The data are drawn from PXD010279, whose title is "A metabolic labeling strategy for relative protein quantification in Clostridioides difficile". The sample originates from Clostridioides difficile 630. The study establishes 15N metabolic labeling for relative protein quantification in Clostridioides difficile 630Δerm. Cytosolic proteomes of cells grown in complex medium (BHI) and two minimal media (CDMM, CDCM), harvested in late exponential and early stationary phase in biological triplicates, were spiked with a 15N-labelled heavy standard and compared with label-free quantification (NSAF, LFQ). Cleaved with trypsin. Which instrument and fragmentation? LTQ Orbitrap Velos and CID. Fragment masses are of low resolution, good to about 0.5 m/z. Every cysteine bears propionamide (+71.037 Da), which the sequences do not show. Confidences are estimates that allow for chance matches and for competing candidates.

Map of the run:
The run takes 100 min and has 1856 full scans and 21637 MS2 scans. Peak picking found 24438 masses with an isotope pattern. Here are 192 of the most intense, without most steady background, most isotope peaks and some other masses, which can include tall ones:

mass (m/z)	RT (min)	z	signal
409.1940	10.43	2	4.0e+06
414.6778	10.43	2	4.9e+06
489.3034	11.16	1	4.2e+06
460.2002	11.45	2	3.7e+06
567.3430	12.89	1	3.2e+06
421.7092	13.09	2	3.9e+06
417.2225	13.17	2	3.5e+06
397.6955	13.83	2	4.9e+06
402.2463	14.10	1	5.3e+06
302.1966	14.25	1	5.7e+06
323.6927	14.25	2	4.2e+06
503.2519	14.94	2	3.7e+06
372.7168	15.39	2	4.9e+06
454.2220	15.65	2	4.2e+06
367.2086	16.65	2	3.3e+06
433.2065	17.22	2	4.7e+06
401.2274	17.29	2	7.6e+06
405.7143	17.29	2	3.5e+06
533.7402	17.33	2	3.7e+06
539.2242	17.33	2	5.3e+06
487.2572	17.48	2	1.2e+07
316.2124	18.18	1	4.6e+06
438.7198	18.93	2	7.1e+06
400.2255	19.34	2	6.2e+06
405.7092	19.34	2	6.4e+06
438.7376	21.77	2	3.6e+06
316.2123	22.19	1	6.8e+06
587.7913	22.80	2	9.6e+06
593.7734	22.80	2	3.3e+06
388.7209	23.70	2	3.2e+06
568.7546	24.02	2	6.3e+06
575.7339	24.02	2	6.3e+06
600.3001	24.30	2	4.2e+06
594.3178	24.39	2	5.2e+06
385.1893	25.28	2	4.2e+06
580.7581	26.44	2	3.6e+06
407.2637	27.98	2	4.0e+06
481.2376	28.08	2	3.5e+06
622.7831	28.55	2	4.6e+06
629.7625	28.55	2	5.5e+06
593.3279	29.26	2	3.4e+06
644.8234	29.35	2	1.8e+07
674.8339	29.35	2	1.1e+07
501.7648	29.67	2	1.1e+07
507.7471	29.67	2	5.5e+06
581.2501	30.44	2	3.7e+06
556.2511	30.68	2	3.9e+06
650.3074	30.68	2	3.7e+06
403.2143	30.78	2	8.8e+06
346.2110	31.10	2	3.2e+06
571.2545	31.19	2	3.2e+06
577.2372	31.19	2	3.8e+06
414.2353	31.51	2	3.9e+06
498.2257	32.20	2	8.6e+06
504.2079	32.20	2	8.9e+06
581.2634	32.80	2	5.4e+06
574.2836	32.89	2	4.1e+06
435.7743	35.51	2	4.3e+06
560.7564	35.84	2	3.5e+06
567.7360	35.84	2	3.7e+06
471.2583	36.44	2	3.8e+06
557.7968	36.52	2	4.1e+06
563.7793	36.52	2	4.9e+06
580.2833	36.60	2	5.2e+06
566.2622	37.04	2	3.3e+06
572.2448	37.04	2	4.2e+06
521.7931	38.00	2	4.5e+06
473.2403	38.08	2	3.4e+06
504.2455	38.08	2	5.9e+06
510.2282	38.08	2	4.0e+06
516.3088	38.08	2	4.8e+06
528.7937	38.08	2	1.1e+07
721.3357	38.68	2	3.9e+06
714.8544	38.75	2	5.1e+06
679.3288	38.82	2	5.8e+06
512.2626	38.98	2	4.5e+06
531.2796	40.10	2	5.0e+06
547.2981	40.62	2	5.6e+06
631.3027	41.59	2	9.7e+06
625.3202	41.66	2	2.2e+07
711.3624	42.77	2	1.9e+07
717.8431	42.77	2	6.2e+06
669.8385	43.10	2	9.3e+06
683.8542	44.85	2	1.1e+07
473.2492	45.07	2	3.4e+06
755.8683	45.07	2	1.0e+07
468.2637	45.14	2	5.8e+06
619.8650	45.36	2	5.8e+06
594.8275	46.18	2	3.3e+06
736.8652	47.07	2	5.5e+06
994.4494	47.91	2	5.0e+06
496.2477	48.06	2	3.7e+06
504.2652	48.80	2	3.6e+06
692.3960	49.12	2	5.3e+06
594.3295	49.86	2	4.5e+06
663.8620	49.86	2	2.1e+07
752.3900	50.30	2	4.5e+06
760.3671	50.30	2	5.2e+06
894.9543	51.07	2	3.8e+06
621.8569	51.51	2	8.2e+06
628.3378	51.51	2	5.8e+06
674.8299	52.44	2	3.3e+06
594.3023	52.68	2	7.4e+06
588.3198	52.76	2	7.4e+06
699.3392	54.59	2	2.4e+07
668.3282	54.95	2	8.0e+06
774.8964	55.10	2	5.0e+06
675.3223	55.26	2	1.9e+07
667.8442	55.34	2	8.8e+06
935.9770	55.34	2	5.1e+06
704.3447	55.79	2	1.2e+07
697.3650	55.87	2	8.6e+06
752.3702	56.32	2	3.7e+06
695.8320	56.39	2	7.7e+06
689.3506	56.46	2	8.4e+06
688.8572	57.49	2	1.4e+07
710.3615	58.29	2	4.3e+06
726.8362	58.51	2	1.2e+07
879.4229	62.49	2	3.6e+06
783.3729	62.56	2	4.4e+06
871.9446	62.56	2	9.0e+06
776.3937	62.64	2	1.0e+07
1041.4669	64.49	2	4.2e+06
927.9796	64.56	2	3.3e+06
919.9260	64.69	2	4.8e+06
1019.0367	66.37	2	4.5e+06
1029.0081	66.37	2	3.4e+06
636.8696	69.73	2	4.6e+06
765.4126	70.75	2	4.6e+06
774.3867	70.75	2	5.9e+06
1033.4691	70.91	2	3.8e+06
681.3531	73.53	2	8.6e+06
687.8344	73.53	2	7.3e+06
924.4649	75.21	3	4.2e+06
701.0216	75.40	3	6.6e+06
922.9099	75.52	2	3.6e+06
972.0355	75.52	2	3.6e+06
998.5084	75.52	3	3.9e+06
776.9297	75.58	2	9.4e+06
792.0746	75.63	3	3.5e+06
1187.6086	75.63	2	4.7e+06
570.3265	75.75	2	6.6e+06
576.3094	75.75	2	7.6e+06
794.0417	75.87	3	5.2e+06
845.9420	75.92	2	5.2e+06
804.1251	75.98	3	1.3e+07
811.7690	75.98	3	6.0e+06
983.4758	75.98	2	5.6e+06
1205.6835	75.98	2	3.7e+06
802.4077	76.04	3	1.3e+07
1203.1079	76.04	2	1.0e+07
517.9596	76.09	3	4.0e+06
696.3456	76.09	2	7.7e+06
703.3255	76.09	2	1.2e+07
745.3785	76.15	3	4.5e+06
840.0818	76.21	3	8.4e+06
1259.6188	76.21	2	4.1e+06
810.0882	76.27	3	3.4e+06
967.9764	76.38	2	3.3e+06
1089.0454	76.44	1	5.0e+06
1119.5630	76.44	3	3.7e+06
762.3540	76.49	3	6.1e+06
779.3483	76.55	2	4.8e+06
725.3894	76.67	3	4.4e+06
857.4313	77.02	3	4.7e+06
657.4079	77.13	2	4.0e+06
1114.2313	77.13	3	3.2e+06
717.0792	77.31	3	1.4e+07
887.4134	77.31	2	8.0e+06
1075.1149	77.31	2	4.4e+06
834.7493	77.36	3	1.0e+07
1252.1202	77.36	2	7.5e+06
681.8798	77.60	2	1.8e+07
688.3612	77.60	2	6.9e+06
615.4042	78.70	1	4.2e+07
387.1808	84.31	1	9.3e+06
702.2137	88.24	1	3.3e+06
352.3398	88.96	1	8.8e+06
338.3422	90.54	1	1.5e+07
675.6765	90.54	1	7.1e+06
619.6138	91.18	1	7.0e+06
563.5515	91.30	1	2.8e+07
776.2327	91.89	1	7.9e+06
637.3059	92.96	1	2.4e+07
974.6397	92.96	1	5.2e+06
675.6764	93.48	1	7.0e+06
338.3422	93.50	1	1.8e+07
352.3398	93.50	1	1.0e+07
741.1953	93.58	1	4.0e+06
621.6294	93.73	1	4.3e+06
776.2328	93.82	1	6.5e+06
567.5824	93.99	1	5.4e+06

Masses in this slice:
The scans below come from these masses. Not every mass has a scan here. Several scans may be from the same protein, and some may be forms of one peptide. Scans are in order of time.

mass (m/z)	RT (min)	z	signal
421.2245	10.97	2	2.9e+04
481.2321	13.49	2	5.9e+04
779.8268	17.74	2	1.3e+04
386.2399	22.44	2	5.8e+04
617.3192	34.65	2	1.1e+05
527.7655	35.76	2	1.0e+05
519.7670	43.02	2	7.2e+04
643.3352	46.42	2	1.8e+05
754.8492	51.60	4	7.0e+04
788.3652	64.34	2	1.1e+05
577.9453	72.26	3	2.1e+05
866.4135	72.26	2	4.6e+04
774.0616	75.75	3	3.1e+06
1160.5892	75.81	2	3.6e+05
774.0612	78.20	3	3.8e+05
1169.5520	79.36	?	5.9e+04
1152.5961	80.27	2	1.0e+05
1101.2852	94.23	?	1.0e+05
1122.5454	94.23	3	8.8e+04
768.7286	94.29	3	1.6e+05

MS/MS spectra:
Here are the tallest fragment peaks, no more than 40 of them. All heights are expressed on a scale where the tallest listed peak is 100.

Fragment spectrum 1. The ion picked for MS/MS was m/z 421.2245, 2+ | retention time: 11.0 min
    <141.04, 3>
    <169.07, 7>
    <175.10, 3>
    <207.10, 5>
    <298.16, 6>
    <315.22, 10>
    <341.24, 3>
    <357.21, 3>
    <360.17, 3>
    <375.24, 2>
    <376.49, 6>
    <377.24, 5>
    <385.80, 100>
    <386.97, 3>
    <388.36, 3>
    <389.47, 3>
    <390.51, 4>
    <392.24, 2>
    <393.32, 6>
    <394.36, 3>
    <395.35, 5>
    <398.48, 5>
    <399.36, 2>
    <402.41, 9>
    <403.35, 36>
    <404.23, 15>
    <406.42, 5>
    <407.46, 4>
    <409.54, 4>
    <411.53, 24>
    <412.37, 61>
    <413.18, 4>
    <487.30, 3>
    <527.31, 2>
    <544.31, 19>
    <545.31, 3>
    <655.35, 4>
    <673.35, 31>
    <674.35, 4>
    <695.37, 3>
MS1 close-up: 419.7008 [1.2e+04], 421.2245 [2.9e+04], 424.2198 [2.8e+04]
Peak annotations: 315.22 (y3); 487.30 (y5); 544.31 (y6); 673.35 (y7); 385.80 (y8^2); 169.07 (b2); 695.37 (b8); 655.35 (y7-18); 141.04 (a2); 412.37 (prec-18^2); 545.31 (y6+i); 674.35 (y7+i)
Possible peptides:
1. APEGTAPAK [almost certain]

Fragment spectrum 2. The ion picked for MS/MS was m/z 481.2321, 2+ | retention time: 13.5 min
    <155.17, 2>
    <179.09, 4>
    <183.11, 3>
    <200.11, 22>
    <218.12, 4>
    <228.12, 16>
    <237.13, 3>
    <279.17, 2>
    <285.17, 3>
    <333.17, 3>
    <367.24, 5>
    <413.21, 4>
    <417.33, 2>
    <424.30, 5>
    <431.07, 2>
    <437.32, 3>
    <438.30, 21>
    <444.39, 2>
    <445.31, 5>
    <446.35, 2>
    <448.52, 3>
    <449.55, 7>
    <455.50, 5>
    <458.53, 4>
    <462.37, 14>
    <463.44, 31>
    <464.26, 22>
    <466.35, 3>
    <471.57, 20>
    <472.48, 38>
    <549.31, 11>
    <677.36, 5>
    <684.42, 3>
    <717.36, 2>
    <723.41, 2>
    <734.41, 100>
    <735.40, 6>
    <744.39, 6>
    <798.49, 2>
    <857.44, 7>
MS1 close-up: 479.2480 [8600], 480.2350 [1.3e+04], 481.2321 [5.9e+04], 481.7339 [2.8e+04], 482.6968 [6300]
Peak annotations: 218.12 (y2); 333.17 (y3); 462.37 (y4); 549.31 (y5); 677.36 (y6); 734.41 (y7); 424.30 (y8^2); 228.12 (b2); 285.17 (b3); 413.21 (b4); 744.39 (b7); 445.31 (y4-17); 717.36 (y7-17); 200.11 (a2 or y2-18); 472.48 (prec-18^2); 446.35 (y4-17+i); 735.40 (y7+i)
Possible peptides:
1. NLGQSEDAK [almost certain]

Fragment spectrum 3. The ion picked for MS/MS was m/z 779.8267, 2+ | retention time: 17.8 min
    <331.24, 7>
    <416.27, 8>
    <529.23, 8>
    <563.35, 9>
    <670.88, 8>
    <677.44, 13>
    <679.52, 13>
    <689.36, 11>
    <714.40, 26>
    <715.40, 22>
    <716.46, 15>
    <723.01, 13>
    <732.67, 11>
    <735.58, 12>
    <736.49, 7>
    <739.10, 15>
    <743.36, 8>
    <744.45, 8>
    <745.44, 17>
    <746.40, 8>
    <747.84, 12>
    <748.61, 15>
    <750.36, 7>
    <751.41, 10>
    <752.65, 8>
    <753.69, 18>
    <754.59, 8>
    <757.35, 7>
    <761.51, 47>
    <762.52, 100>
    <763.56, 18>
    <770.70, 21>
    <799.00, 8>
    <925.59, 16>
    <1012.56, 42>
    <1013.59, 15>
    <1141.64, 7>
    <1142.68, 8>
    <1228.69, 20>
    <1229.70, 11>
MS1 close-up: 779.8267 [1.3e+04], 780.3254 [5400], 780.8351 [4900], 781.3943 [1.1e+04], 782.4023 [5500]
Peak annotations: 416.27 (y3); 563.35 (y4); 677.44 (y5); 925.59 (y7); 1012.56 (y8); 1141.64 (y9); 1228.69 (y10); 679.52 (y11^2); 723.01 (y12^2); 331.24 (b3); 761.51 (y6-17); 529.23 (b5-18); 1013.59 (y8+i); 1229.70 (y10+i)
Possible peptides:
1. NSESESM[Oxidation]TNM[Oxidation]QLR [almost certain]

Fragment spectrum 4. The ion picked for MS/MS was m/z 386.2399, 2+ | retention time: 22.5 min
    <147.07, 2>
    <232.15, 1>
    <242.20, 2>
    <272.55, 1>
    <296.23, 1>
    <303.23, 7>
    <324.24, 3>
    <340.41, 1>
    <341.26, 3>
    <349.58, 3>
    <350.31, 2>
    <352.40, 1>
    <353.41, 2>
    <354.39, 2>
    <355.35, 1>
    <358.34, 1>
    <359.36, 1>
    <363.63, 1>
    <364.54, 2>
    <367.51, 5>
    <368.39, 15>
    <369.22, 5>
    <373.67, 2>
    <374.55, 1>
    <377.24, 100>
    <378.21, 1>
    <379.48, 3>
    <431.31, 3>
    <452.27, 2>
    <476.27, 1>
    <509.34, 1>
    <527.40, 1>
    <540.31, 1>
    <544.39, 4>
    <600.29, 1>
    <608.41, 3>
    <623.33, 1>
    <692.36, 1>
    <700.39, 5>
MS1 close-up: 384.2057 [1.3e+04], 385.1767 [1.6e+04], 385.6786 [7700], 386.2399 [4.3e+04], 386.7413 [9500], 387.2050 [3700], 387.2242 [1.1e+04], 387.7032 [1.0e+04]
Peak annotations: 147.07 (y1); 303.23 (y3); 431.31 (y4); 544.39 (y5); 341.26 (b3); 324.24 (b3-17); 452.27 (b4-17); 608.41 (b6-17); 377.24 (prec-18^2)
Possible peptides:
1. QVLQGVK [highly likely]

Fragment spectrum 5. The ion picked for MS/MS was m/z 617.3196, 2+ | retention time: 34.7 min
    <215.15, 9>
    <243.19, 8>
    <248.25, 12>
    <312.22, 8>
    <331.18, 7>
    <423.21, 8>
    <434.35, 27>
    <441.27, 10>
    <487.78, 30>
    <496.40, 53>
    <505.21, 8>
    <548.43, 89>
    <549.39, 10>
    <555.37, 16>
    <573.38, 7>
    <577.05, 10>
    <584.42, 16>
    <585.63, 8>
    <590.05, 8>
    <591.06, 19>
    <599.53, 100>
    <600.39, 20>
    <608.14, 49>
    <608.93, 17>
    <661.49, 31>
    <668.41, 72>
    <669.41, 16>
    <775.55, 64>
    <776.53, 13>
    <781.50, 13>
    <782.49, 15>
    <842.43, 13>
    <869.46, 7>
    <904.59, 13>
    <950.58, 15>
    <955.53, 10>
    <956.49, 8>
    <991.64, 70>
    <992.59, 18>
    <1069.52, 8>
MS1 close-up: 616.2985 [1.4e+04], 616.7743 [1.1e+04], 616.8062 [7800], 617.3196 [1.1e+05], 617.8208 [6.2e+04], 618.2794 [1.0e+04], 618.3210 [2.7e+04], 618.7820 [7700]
Peak annotations: 248.25 (y2); 434.35 (y4); 548.43 (y5); 661.49 (y6); 331.18 (y6^2); 775.55 (y7); 904.59 (y8); 991.64 (y9); 496.40 (y9^2); 243.19 (b2); 573.38 (b5); 312.22 (b3-18); 441.27 (b4-18); 555.37 (b5-18); 668.41 (b6-18); 782.49 (b7-18); 869.46 (b8-18); 1069.52 (b10-18); 215.15 (a2); 608.14 (prec-18^2); 549.39 (y5+i); 776.53 (y7+i); 992.59 (y9+i)
Possible peptides:
1. EISENINSVTK [almost certain]

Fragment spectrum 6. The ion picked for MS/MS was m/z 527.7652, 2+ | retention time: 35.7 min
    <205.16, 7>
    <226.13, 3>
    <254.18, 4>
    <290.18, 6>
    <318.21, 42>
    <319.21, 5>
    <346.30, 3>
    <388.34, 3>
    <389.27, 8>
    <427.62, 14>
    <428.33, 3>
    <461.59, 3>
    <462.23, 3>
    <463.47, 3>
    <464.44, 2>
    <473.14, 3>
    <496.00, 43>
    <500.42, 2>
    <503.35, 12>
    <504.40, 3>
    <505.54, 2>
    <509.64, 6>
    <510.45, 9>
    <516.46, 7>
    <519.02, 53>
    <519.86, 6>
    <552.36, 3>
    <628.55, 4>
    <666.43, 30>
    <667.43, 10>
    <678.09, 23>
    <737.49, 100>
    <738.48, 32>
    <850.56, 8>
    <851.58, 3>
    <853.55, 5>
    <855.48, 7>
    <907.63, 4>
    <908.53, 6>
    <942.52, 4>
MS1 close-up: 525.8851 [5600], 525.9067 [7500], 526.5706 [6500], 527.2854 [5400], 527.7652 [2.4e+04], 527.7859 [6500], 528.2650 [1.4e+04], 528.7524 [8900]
Peak annotations: 388.34 (y3); 503.35 (y4); 666.43 (y5); 737.49 (y6); 850.56 (y7); 907.63 (y8); 205.16 (b2); 318.21 (b3); 389.27 (b4); 552.36 (b5); 908.53 (b8); 290.18 (a3); 519.02 (prec-18^2); 504.40 (y4+i); 738.48 (y6+i); 851.58 (y7+i)
Possible peptides:
1. M[Oxidation]GIAYDQIK [almost certain]

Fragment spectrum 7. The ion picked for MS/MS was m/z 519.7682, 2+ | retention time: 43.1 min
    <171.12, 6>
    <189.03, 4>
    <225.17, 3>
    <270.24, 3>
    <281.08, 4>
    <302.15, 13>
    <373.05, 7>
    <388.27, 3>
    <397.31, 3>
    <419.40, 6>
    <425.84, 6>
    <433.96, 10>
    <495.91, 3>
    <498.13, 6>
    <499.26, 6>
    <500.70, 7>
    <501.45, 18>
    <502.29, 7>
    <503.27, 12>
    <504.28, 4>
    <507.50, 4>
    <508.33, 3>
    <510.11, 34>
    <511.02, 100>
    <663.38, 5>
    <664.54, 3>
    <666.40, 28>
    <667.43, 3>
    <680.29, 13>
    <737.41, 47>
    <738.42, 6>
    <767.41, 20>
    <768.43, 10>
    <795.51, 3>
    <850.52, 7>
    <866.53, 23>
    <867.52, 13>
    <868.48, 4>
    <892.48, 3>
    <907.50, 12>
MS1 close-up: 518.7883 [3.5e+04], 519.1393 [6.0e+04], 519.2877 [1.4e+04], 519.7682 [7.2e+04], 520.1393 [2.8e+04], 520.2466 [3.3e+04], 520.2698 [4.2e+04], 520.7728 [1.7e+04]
Against scan 6, the neutral mass is about 15.99 Da lighter. Recurring here: that scan's y3, y4, y5, y6, y7 and y8. Moved by the same mass: that scan's b2 to 189.03, b3 to 302.15, b8 to 892.48.
Peak annotations: 388.27 (y3); 503.27 (y4); 666.40 (y5); 737.41 (y6); 850.52 (y7); 425.84 (y7^2); 907.50 (y8); 189.03 (b2); 302.15 (b3); 892.48 (b8); 171.12 (b2-18); 511.02 (prec-18^2); 504.28 (y4+i); 667.43 (y5+i); 738.42 (y6+i)
Possible peptides:
1. MGIAYDQIK [almost certain]

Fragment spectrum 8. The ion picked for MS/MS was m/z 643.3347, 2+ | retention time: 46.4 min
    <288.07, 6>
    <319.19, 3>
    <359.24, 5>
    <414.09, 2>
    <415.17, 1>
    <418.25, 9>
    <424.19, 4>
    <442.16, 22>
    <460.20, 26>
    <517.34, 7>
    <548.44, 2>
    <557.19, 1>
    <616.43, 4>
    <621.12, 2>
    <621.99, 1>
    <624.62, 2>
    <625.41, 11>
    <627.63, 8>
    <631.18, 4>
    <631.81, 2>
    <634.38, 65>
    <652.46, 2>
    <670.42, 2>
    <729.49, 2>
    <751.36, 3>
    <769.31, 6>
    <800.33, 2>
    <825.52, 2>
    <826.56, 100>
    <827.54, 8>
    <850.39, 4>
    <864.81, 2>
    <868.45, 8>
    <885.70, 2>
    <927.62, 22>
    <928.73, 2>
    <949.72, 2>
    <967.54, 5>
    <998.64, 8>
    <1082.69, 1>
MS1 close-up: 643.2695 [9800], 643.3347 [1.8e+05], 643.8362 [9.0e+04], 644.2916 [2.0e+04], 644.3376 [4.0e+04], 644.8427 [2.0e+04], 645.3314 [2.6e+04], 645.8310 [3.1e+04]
Peak annotations: 319.19 (y3); 418.25 (y4); 517.34 (y5); 616.43 (y6); 826.56 (y8); 927.62 (y9); 998.64 (y10); 288.07 (b3); 359.24 (b4); 460.20 (b5); 769.31 (b8); 868.45 (b9); 967.54 (b10); 442.16 (b5-18); 652.46 (b7-18); 751.36 (b8-18); 850.39 (b9-18); 634.38 (prec-18^2); 827.54 (y8+i); 928.73 (y9+i)
Possible peptides:
1. DGDATPIVVVDGK [almost certain]

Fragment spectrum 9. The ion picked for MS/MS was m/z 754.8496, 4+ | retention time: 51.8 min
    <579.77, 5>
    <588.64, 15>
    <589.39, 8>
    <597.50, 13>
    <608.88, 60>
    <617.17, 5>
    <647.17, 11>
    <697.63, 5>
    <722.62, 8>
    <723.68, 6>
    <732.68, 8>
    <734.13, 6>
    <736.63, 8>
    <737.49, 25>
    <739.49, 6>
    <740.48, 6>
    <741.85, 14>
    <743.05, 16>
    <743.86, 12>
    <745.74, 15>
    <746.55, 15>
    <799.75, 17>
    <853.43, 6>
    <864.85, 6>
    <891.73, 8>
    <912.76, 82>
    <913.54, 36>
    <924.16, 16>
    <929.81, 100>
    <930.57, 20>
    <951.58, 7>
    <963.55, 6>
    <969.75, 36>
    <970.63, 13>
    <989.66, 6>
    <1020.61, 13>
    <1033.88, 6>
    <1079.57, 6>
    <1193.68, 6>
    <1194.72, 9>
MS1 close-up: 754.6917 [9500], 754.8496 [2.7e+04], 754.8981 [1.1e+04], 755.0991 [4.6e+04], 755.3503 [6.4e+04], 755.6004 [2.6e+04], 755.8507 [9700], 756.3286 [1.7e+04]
Peak annotations: 743.05 (y13^2); 799.75 (y14^2); 912.76 (y16^2); 608.88 (y16^3); 969.75 (y17^2); 929.81 (y25^3); 1079.57 (b10); 1193.68 (b11); 597.50 (b11^2)
Possible peptides:
1. TENDSHGPLQNPEIDNIKDNDASTTYK [highly likely]

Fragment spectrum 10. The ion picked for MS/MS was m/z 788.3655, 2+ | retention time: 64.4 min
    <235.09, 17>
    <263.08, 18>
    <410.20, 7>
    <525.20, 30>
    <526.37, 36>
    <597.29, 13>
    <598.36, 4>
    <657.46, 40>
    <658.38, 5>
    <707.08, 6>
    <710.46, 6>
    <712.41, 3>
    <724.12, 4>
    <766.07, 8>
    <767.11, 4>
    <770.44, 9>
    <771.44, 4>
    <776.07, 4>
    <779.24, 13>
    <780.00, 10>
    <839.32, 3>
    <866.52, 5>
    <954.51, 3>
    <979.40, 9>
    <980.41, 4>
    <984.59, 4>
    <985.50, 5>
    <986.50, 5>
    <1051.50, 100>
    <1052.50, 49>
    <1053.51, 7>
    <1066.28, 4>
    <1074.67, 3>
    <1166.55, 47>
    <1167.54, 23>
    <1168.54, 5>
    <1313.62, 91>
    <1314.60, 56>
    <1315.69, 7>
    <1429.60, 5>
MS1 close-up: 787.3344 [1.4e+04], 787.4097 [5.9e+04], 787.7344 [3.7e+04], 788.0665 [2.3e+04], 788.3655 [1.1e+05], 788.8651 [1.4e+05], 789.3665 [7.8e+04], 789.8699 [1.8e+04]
Peak annotations: 597.29 (y5); 710.46 (y6); 839.32 (y7); 954.51 (y8); 1051.50 (y9); 526.37 (y9^2); 1166.55 (y10); 1313.62 (y11); 657.46 (y11^2); 707.08 (y12^2); 263.08 (b2); 410.20 (b3); 525.20 (b4); 866.52 (b7); 979.40 (b8); 1429.60 (b12); 235.09 (a2); 779.24 (prec-18^2); 598.36 (y5+i); 980.41 (b8+i); 1052.50 (y9+i); 1167.54 (y10+i); 1314.60 (y11+i)
Possible peptides:
1. YVFDPDEISEAYK [almost certain]

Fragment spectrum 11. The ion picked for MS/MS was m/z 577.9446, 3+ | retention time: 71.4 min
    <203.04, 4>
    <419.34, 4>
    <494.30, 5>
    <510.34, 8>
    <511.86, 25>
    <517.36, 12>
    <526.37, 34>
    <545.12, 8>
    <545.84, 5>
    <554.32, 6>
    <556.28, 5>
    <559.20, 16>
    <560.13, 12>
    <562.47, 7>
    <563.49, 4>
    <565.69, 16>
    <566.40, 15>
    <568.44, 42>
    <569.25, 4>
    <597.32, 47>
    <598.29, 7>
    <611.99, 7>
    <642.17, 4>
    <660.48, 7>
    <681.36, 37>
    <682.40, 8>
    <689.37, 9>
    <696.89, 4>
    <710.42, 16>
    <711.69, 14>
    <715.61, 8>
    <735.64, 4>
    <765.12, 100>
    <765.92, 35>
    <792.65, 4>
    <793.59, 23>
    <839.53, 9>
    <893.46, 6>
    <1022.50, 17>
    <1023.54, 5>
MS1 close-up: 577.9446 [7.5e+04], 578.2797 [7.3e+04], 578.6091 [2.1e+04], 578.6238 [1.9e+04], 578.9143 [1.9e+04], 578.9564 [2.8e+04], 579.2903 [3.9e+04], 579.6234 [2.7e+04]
Against scan 10, this peptide measures about 156.10 Da heavier. The peaks in common include scan 10's y5, y6, y7 and y9^2. Shifted by that mass: that scan's b2 to 419.34 (b3 here), b3 to 566.40 (b4 here), b4 to 681.36 (b5 here), b7 to 1022.50 (b8 here).
Peak annotations: 510.34 (y4); 597.32 (y5); 710.42 (y6); 839.53 (y7); 526.37 (y9^2); 419.34 (b3); 566.40 (b4); 681.36 (b5); 893.46 (b7); 1022.50 (b8); 511.86 (b8^2); 568.44 (b9^2); 611.99 (b10^2); 711.69 (b12^2); 793.59 (b13^2); 517.36 (y9-18^2); 598.29 (y5+i); 682.40 (b5+i); 1023.54 (b8+i)
Possible peptides:
1. RYVFDPDEISEAYK [almost certain]

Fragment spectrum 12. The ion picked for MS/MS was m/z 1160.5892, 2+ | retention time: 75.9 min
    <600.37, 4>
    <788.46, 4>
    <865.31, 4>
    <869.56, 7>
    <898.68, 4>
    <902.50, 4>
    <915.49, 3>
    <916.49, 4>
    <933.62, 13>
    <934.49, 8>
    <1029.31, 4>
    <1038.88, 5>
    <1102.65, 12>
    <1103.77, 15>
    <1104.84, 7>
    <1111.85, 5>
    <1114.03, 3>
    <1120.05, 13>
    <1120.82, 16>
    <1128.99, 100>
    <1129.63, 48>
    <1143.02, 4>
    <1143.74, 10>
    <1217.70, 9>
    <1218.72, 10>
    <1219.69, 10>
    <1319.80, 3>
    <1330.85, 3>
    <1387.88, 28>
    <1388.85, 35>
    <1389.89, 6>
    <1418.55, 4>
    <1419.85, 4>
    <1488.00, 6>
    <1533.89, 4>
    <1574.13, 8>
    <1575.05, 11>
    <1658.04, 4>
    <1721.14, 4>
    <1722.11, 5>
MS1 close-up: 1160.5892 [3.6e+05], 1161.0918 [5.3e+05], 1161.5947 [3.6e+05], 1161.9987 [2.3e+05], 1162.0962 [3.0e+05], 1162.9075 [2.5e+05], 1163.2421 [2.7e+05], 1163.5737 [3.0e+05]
Peak annotations: 788.46 (y7); 902.50 (y8); 1102.65 (y10); 1217.70 (y11); 1330.85 (y12); 1387.88 (y13); 1574.13 (y15); 1721.14 (y16); 600.37 (b5); 933.62 (b8); 1103.77 (b10); 1218.72 (b11); 1319.80 (b12); 915.49 (b8-18); 916.49 (b8-17); 934.49 (b8+i); 1104.84 (b10+i)
Possible peptides:
1. KENEVM[Oxidation]SVGLDTVNNVESLVK [highly likely]

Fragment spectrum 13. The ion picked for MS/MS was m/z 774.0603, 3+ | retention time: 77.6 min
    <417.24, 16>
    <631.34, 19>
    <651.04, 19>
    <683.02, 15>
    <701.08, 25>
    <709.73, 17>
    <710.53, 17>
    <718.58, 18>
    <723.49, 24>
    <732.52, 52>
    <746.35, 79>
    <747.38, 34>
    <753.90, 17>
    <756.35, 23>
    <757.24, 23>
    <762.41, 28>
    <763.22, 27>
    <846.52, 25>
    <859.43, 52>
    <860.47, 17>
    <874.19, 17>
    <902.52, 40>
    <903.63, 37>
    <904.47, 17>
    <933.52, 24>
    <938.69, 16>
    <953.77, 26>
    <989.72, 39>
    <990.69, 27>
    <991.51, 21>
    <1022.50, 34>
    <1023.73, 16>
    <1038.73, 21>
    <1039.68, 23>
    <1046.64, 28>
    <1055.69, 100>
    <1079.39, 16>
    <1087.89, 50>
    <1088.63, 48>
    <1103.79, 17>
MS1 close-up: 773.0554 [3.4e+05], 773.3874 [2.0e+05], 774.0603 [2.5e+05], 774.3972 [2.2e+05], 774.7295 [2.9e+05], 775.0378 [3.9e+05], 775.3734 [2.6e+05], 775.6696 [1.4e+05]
The same neutral mass as scan 12, in a different charge state, but 2 min later. Shared peaks include that scan's b8, b10 and y8.
Peak annotations: 902.52 (y8); 933.52 (b8); 1103.79 (b10); 1087.89 (b20^2); 701.08 (b13-18^2)
Possible peptides:
1. KENEVM[Oxidation]SVGLDTVNNVESLVK [highly likely]

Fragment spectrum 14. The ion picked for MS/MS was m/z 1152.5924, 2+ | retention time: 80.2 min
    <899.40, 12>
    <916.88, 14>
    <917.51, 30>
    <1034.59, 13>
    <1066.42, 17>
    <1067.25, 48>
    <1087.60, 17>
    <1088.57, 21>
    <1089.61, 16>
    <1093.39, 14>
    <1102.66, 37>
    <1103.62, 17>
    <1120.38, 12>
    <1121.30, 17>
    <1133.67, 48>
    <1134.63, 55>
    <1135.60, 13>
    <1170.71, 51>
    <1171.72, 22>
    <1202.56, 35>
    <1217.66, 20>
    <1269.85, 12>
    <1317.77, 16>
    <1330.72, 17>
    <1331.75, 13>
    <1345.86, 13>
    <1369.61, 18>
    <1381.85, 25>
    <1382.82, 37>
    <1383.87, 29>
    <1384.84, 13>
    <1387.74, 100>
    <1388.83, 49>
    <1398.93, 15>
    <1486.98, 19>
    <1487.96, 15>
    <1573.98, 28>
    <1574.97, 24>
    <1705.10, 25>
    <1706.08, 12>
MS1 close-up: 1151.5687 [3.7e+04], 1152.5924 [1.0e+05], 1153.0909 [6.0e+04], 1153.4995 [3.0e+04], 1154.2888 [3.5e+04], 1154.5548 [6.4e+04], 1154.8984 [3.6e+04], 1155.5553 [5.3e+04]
Against scan 12, this peptide measures about 15.99 Da lighter. Recurring here: that scan's y10, y11, y12, y13 and y15. Moved by the same mass: scan 12's b8 to 917.51, b10 to 1087.60, b11 to 1202.56.
Peak annotations: 1102.66 (y10); 1217.66 (y11); 1330.72 (y12); 1387.74 (y13); 1486.98 (y14); 1573.98 (y15); 1088.57 (y20^2); 917.51 (b8); 1087.60 (b10); 1202.56 (b11); 899.40 (b8-18); 1103.62 (y10+i); 1331.75 (y12+i); 1388.83 (y13+i); 1487.96 (y14+i); 1574.97 (y15+i)
Possible peptides:
1. KENEVMSVGLDTVNNVESLVK [highly likely]

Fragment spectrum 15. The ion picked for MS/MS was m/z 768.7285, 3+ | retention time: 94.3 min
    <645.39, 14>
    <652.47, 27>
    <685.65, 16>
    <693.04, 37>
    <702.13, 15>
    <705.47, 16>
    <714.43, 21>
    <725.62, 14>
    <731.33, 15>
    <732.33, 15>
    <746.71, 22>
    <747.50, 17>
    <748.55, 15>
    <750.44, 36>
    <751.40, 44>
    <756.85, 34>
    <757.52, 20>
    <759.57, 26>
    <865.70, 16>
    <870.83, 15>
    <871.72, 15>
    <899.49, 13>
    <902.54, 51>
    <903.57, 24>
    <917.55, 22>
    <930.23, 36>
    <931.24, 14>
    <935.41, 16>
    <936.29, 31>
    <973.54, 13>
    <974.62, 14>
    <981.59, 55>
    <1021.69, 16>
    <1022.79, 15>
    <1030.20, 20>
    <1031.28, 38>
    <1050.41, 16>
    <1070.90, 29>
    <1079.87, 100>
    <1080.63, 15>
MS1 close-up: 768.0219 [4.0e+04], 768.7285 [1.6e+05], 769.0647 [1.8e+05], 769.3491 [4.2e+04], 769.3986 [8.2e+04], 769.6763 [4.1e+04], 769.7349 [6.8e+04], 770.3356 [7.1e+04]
Against scan 13, this peptide measures about 16.00 Da lighter. Shared peaks include scan 13's y8. Shifted by that mass, divided by the ion's charge: that scan's b8 to 917.55, b20^2 to 1079.87.
Peak annotations: 902.54 (y8); 731.33 (b6); 917.55 (b8); 974.62 (b9); 652.47 (b12^2); 702.13 (b13^2); 865.70 (b16^2); 930.23 (b17^2); 973.54 (b18^2); 1030.20 (b19^2); 1079.87 (b20^2); 899.49 (b8-18); 693.04 (b13-18^2); 903.57 (y8+i)
Possible peptides:
1. KENEVMSVGLDTVNNVESLVK [almost certain]

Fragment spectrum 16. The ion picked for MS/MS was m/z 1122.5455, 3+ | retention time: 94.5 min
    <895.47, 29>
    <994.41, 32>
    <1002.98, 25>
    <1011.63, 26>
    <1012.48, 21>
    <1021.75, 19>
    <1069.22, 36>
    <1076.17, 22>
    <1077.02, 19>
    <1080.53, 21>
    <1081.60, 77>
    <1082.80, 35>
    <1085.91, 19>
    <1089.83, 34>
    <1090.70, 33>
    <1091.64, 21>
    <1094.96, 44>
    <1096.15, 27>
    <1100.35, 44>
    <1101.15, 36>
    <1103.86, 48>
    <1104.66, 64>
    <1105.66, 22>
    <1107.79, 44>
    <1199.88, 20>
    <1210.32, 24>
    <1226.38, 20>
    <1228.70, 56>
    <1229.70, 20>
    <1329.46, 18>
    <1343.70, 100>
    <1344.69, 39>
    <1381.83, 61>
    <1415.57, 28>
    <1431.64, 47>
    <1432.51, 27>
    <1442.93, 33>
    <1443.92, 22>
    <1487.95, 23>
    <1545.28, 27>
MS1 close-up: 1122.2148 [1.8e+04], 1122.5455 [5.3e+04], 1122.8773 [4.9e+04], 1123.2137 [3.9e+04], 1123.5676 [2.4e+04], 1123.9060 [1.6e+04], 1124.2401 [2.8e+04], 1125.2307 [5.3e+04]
Peak annotations: 895.47 (y7); 1081.60 (y9); 1228.70 (y10); 1343.70 (y11); 1442.93 (y12); 1210.32 (y21^2); 1381.83 (y24^2); 1487.95 (y26^2); 1011.63 (b18^2); 1069.22 (b19^2); 1431.64 (b25^2 or y25^2); 1082.80 (y9+i); 1229.70 (y10+i); 1344.69 (y11+i); 1443.92 (y12+i)
Possible peptides:
1. LYNLVNTQLDKLGDGDYVDFSVDYNLENK picked at isotope +1 [highly likely]

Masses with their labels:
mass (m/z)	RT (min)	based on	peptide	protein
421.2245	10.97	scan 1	APEGTAPAK	Calcium-binding adhesion protein (Q183N3)
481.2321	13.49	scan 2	NLGQSEDAK	Calcium-binding adhesion protein (Q183N3)
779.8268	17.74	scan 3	NSESESM[Oxidation]TNM[Oxidation]QLR	Calcium-binding adhesion protein (Q183N3)
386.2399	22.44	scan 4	QVLQGVK	Methionine synthase (Q181J6)
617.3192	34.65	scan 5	EISENINSVTK	Methionine synthase (Q181J6)
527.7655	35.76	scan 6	M[Oxidation]GIAYDQIK	hadA
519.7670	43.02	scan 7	MGIAYDQIK	hadA
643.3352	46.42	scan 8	DGDATPIVVVDGK	slpA
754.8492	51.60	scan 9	TENDSHGPLQNPEIDNIKDNDASTTYK	Calcium-binding adhesion protein (Q183N3)
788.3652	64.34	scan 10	YVFDPDEISEAYK	slpA
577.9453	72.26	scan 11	RYVFDPDEISEAYK	slpA
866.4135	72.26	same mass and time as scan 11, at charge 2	RYVFDPDEISEAYK	slpA
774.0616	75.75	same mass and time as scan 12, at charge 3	KENEVM[Oxidation]SVGLDTVNNVESLVK	Aldehyde-alcohol dehydrogenase (A0AB74Q8D4)
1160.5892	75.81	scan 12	KENEVM[Oxidation]SVGLDTVNNVESLVK	Aldehyde-alcohol dehydrogenase (A0AB74Q8D4)
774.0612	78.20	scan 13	KENEVM[Oxidation]SVGLDTVNNVESLVK	Aldehyde-alcohol dehydrogenase (A0AB74Q8D4)
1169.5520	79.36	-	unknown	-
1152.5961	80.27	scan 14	KENEVMSVGLDTVNNVESLVK	Aldehyde-alcohol dehydrogenase (A0AB74Q8D4)
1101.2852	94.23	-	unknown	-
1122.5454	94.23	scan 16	LYNLVNTQLDKLGDGDYVDFSVDYNLENK picked at isotope +1	slpA
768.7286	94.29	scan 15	KENEVMSVGLDTVNNVESLVK	Aldehyde-alcohol dehydrogenase (A0AB74Q8D4)

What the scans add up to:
- Scans 1, 2, 3 and 9: 4 peptides of Calcium-binding adhesion protein (CD630_27970, Q183N3). These scans cover residues 57-69, 228-236, 312-320 and 1619-1645 of its 1987 residues.
- Scans 4 and 5: 2 peptides of Methionine synthase (CD630_35960, Q181J6). These scans cover residues 132-138 and 282-292 of its 793 residues.
- Scans 8, 10, 11 and 16: 4 peptides of Precursor of the S-layer proteins (slpA, Q183M8). These scans cover residues 88-116, 295-308 and 554-566 of its 719 residues.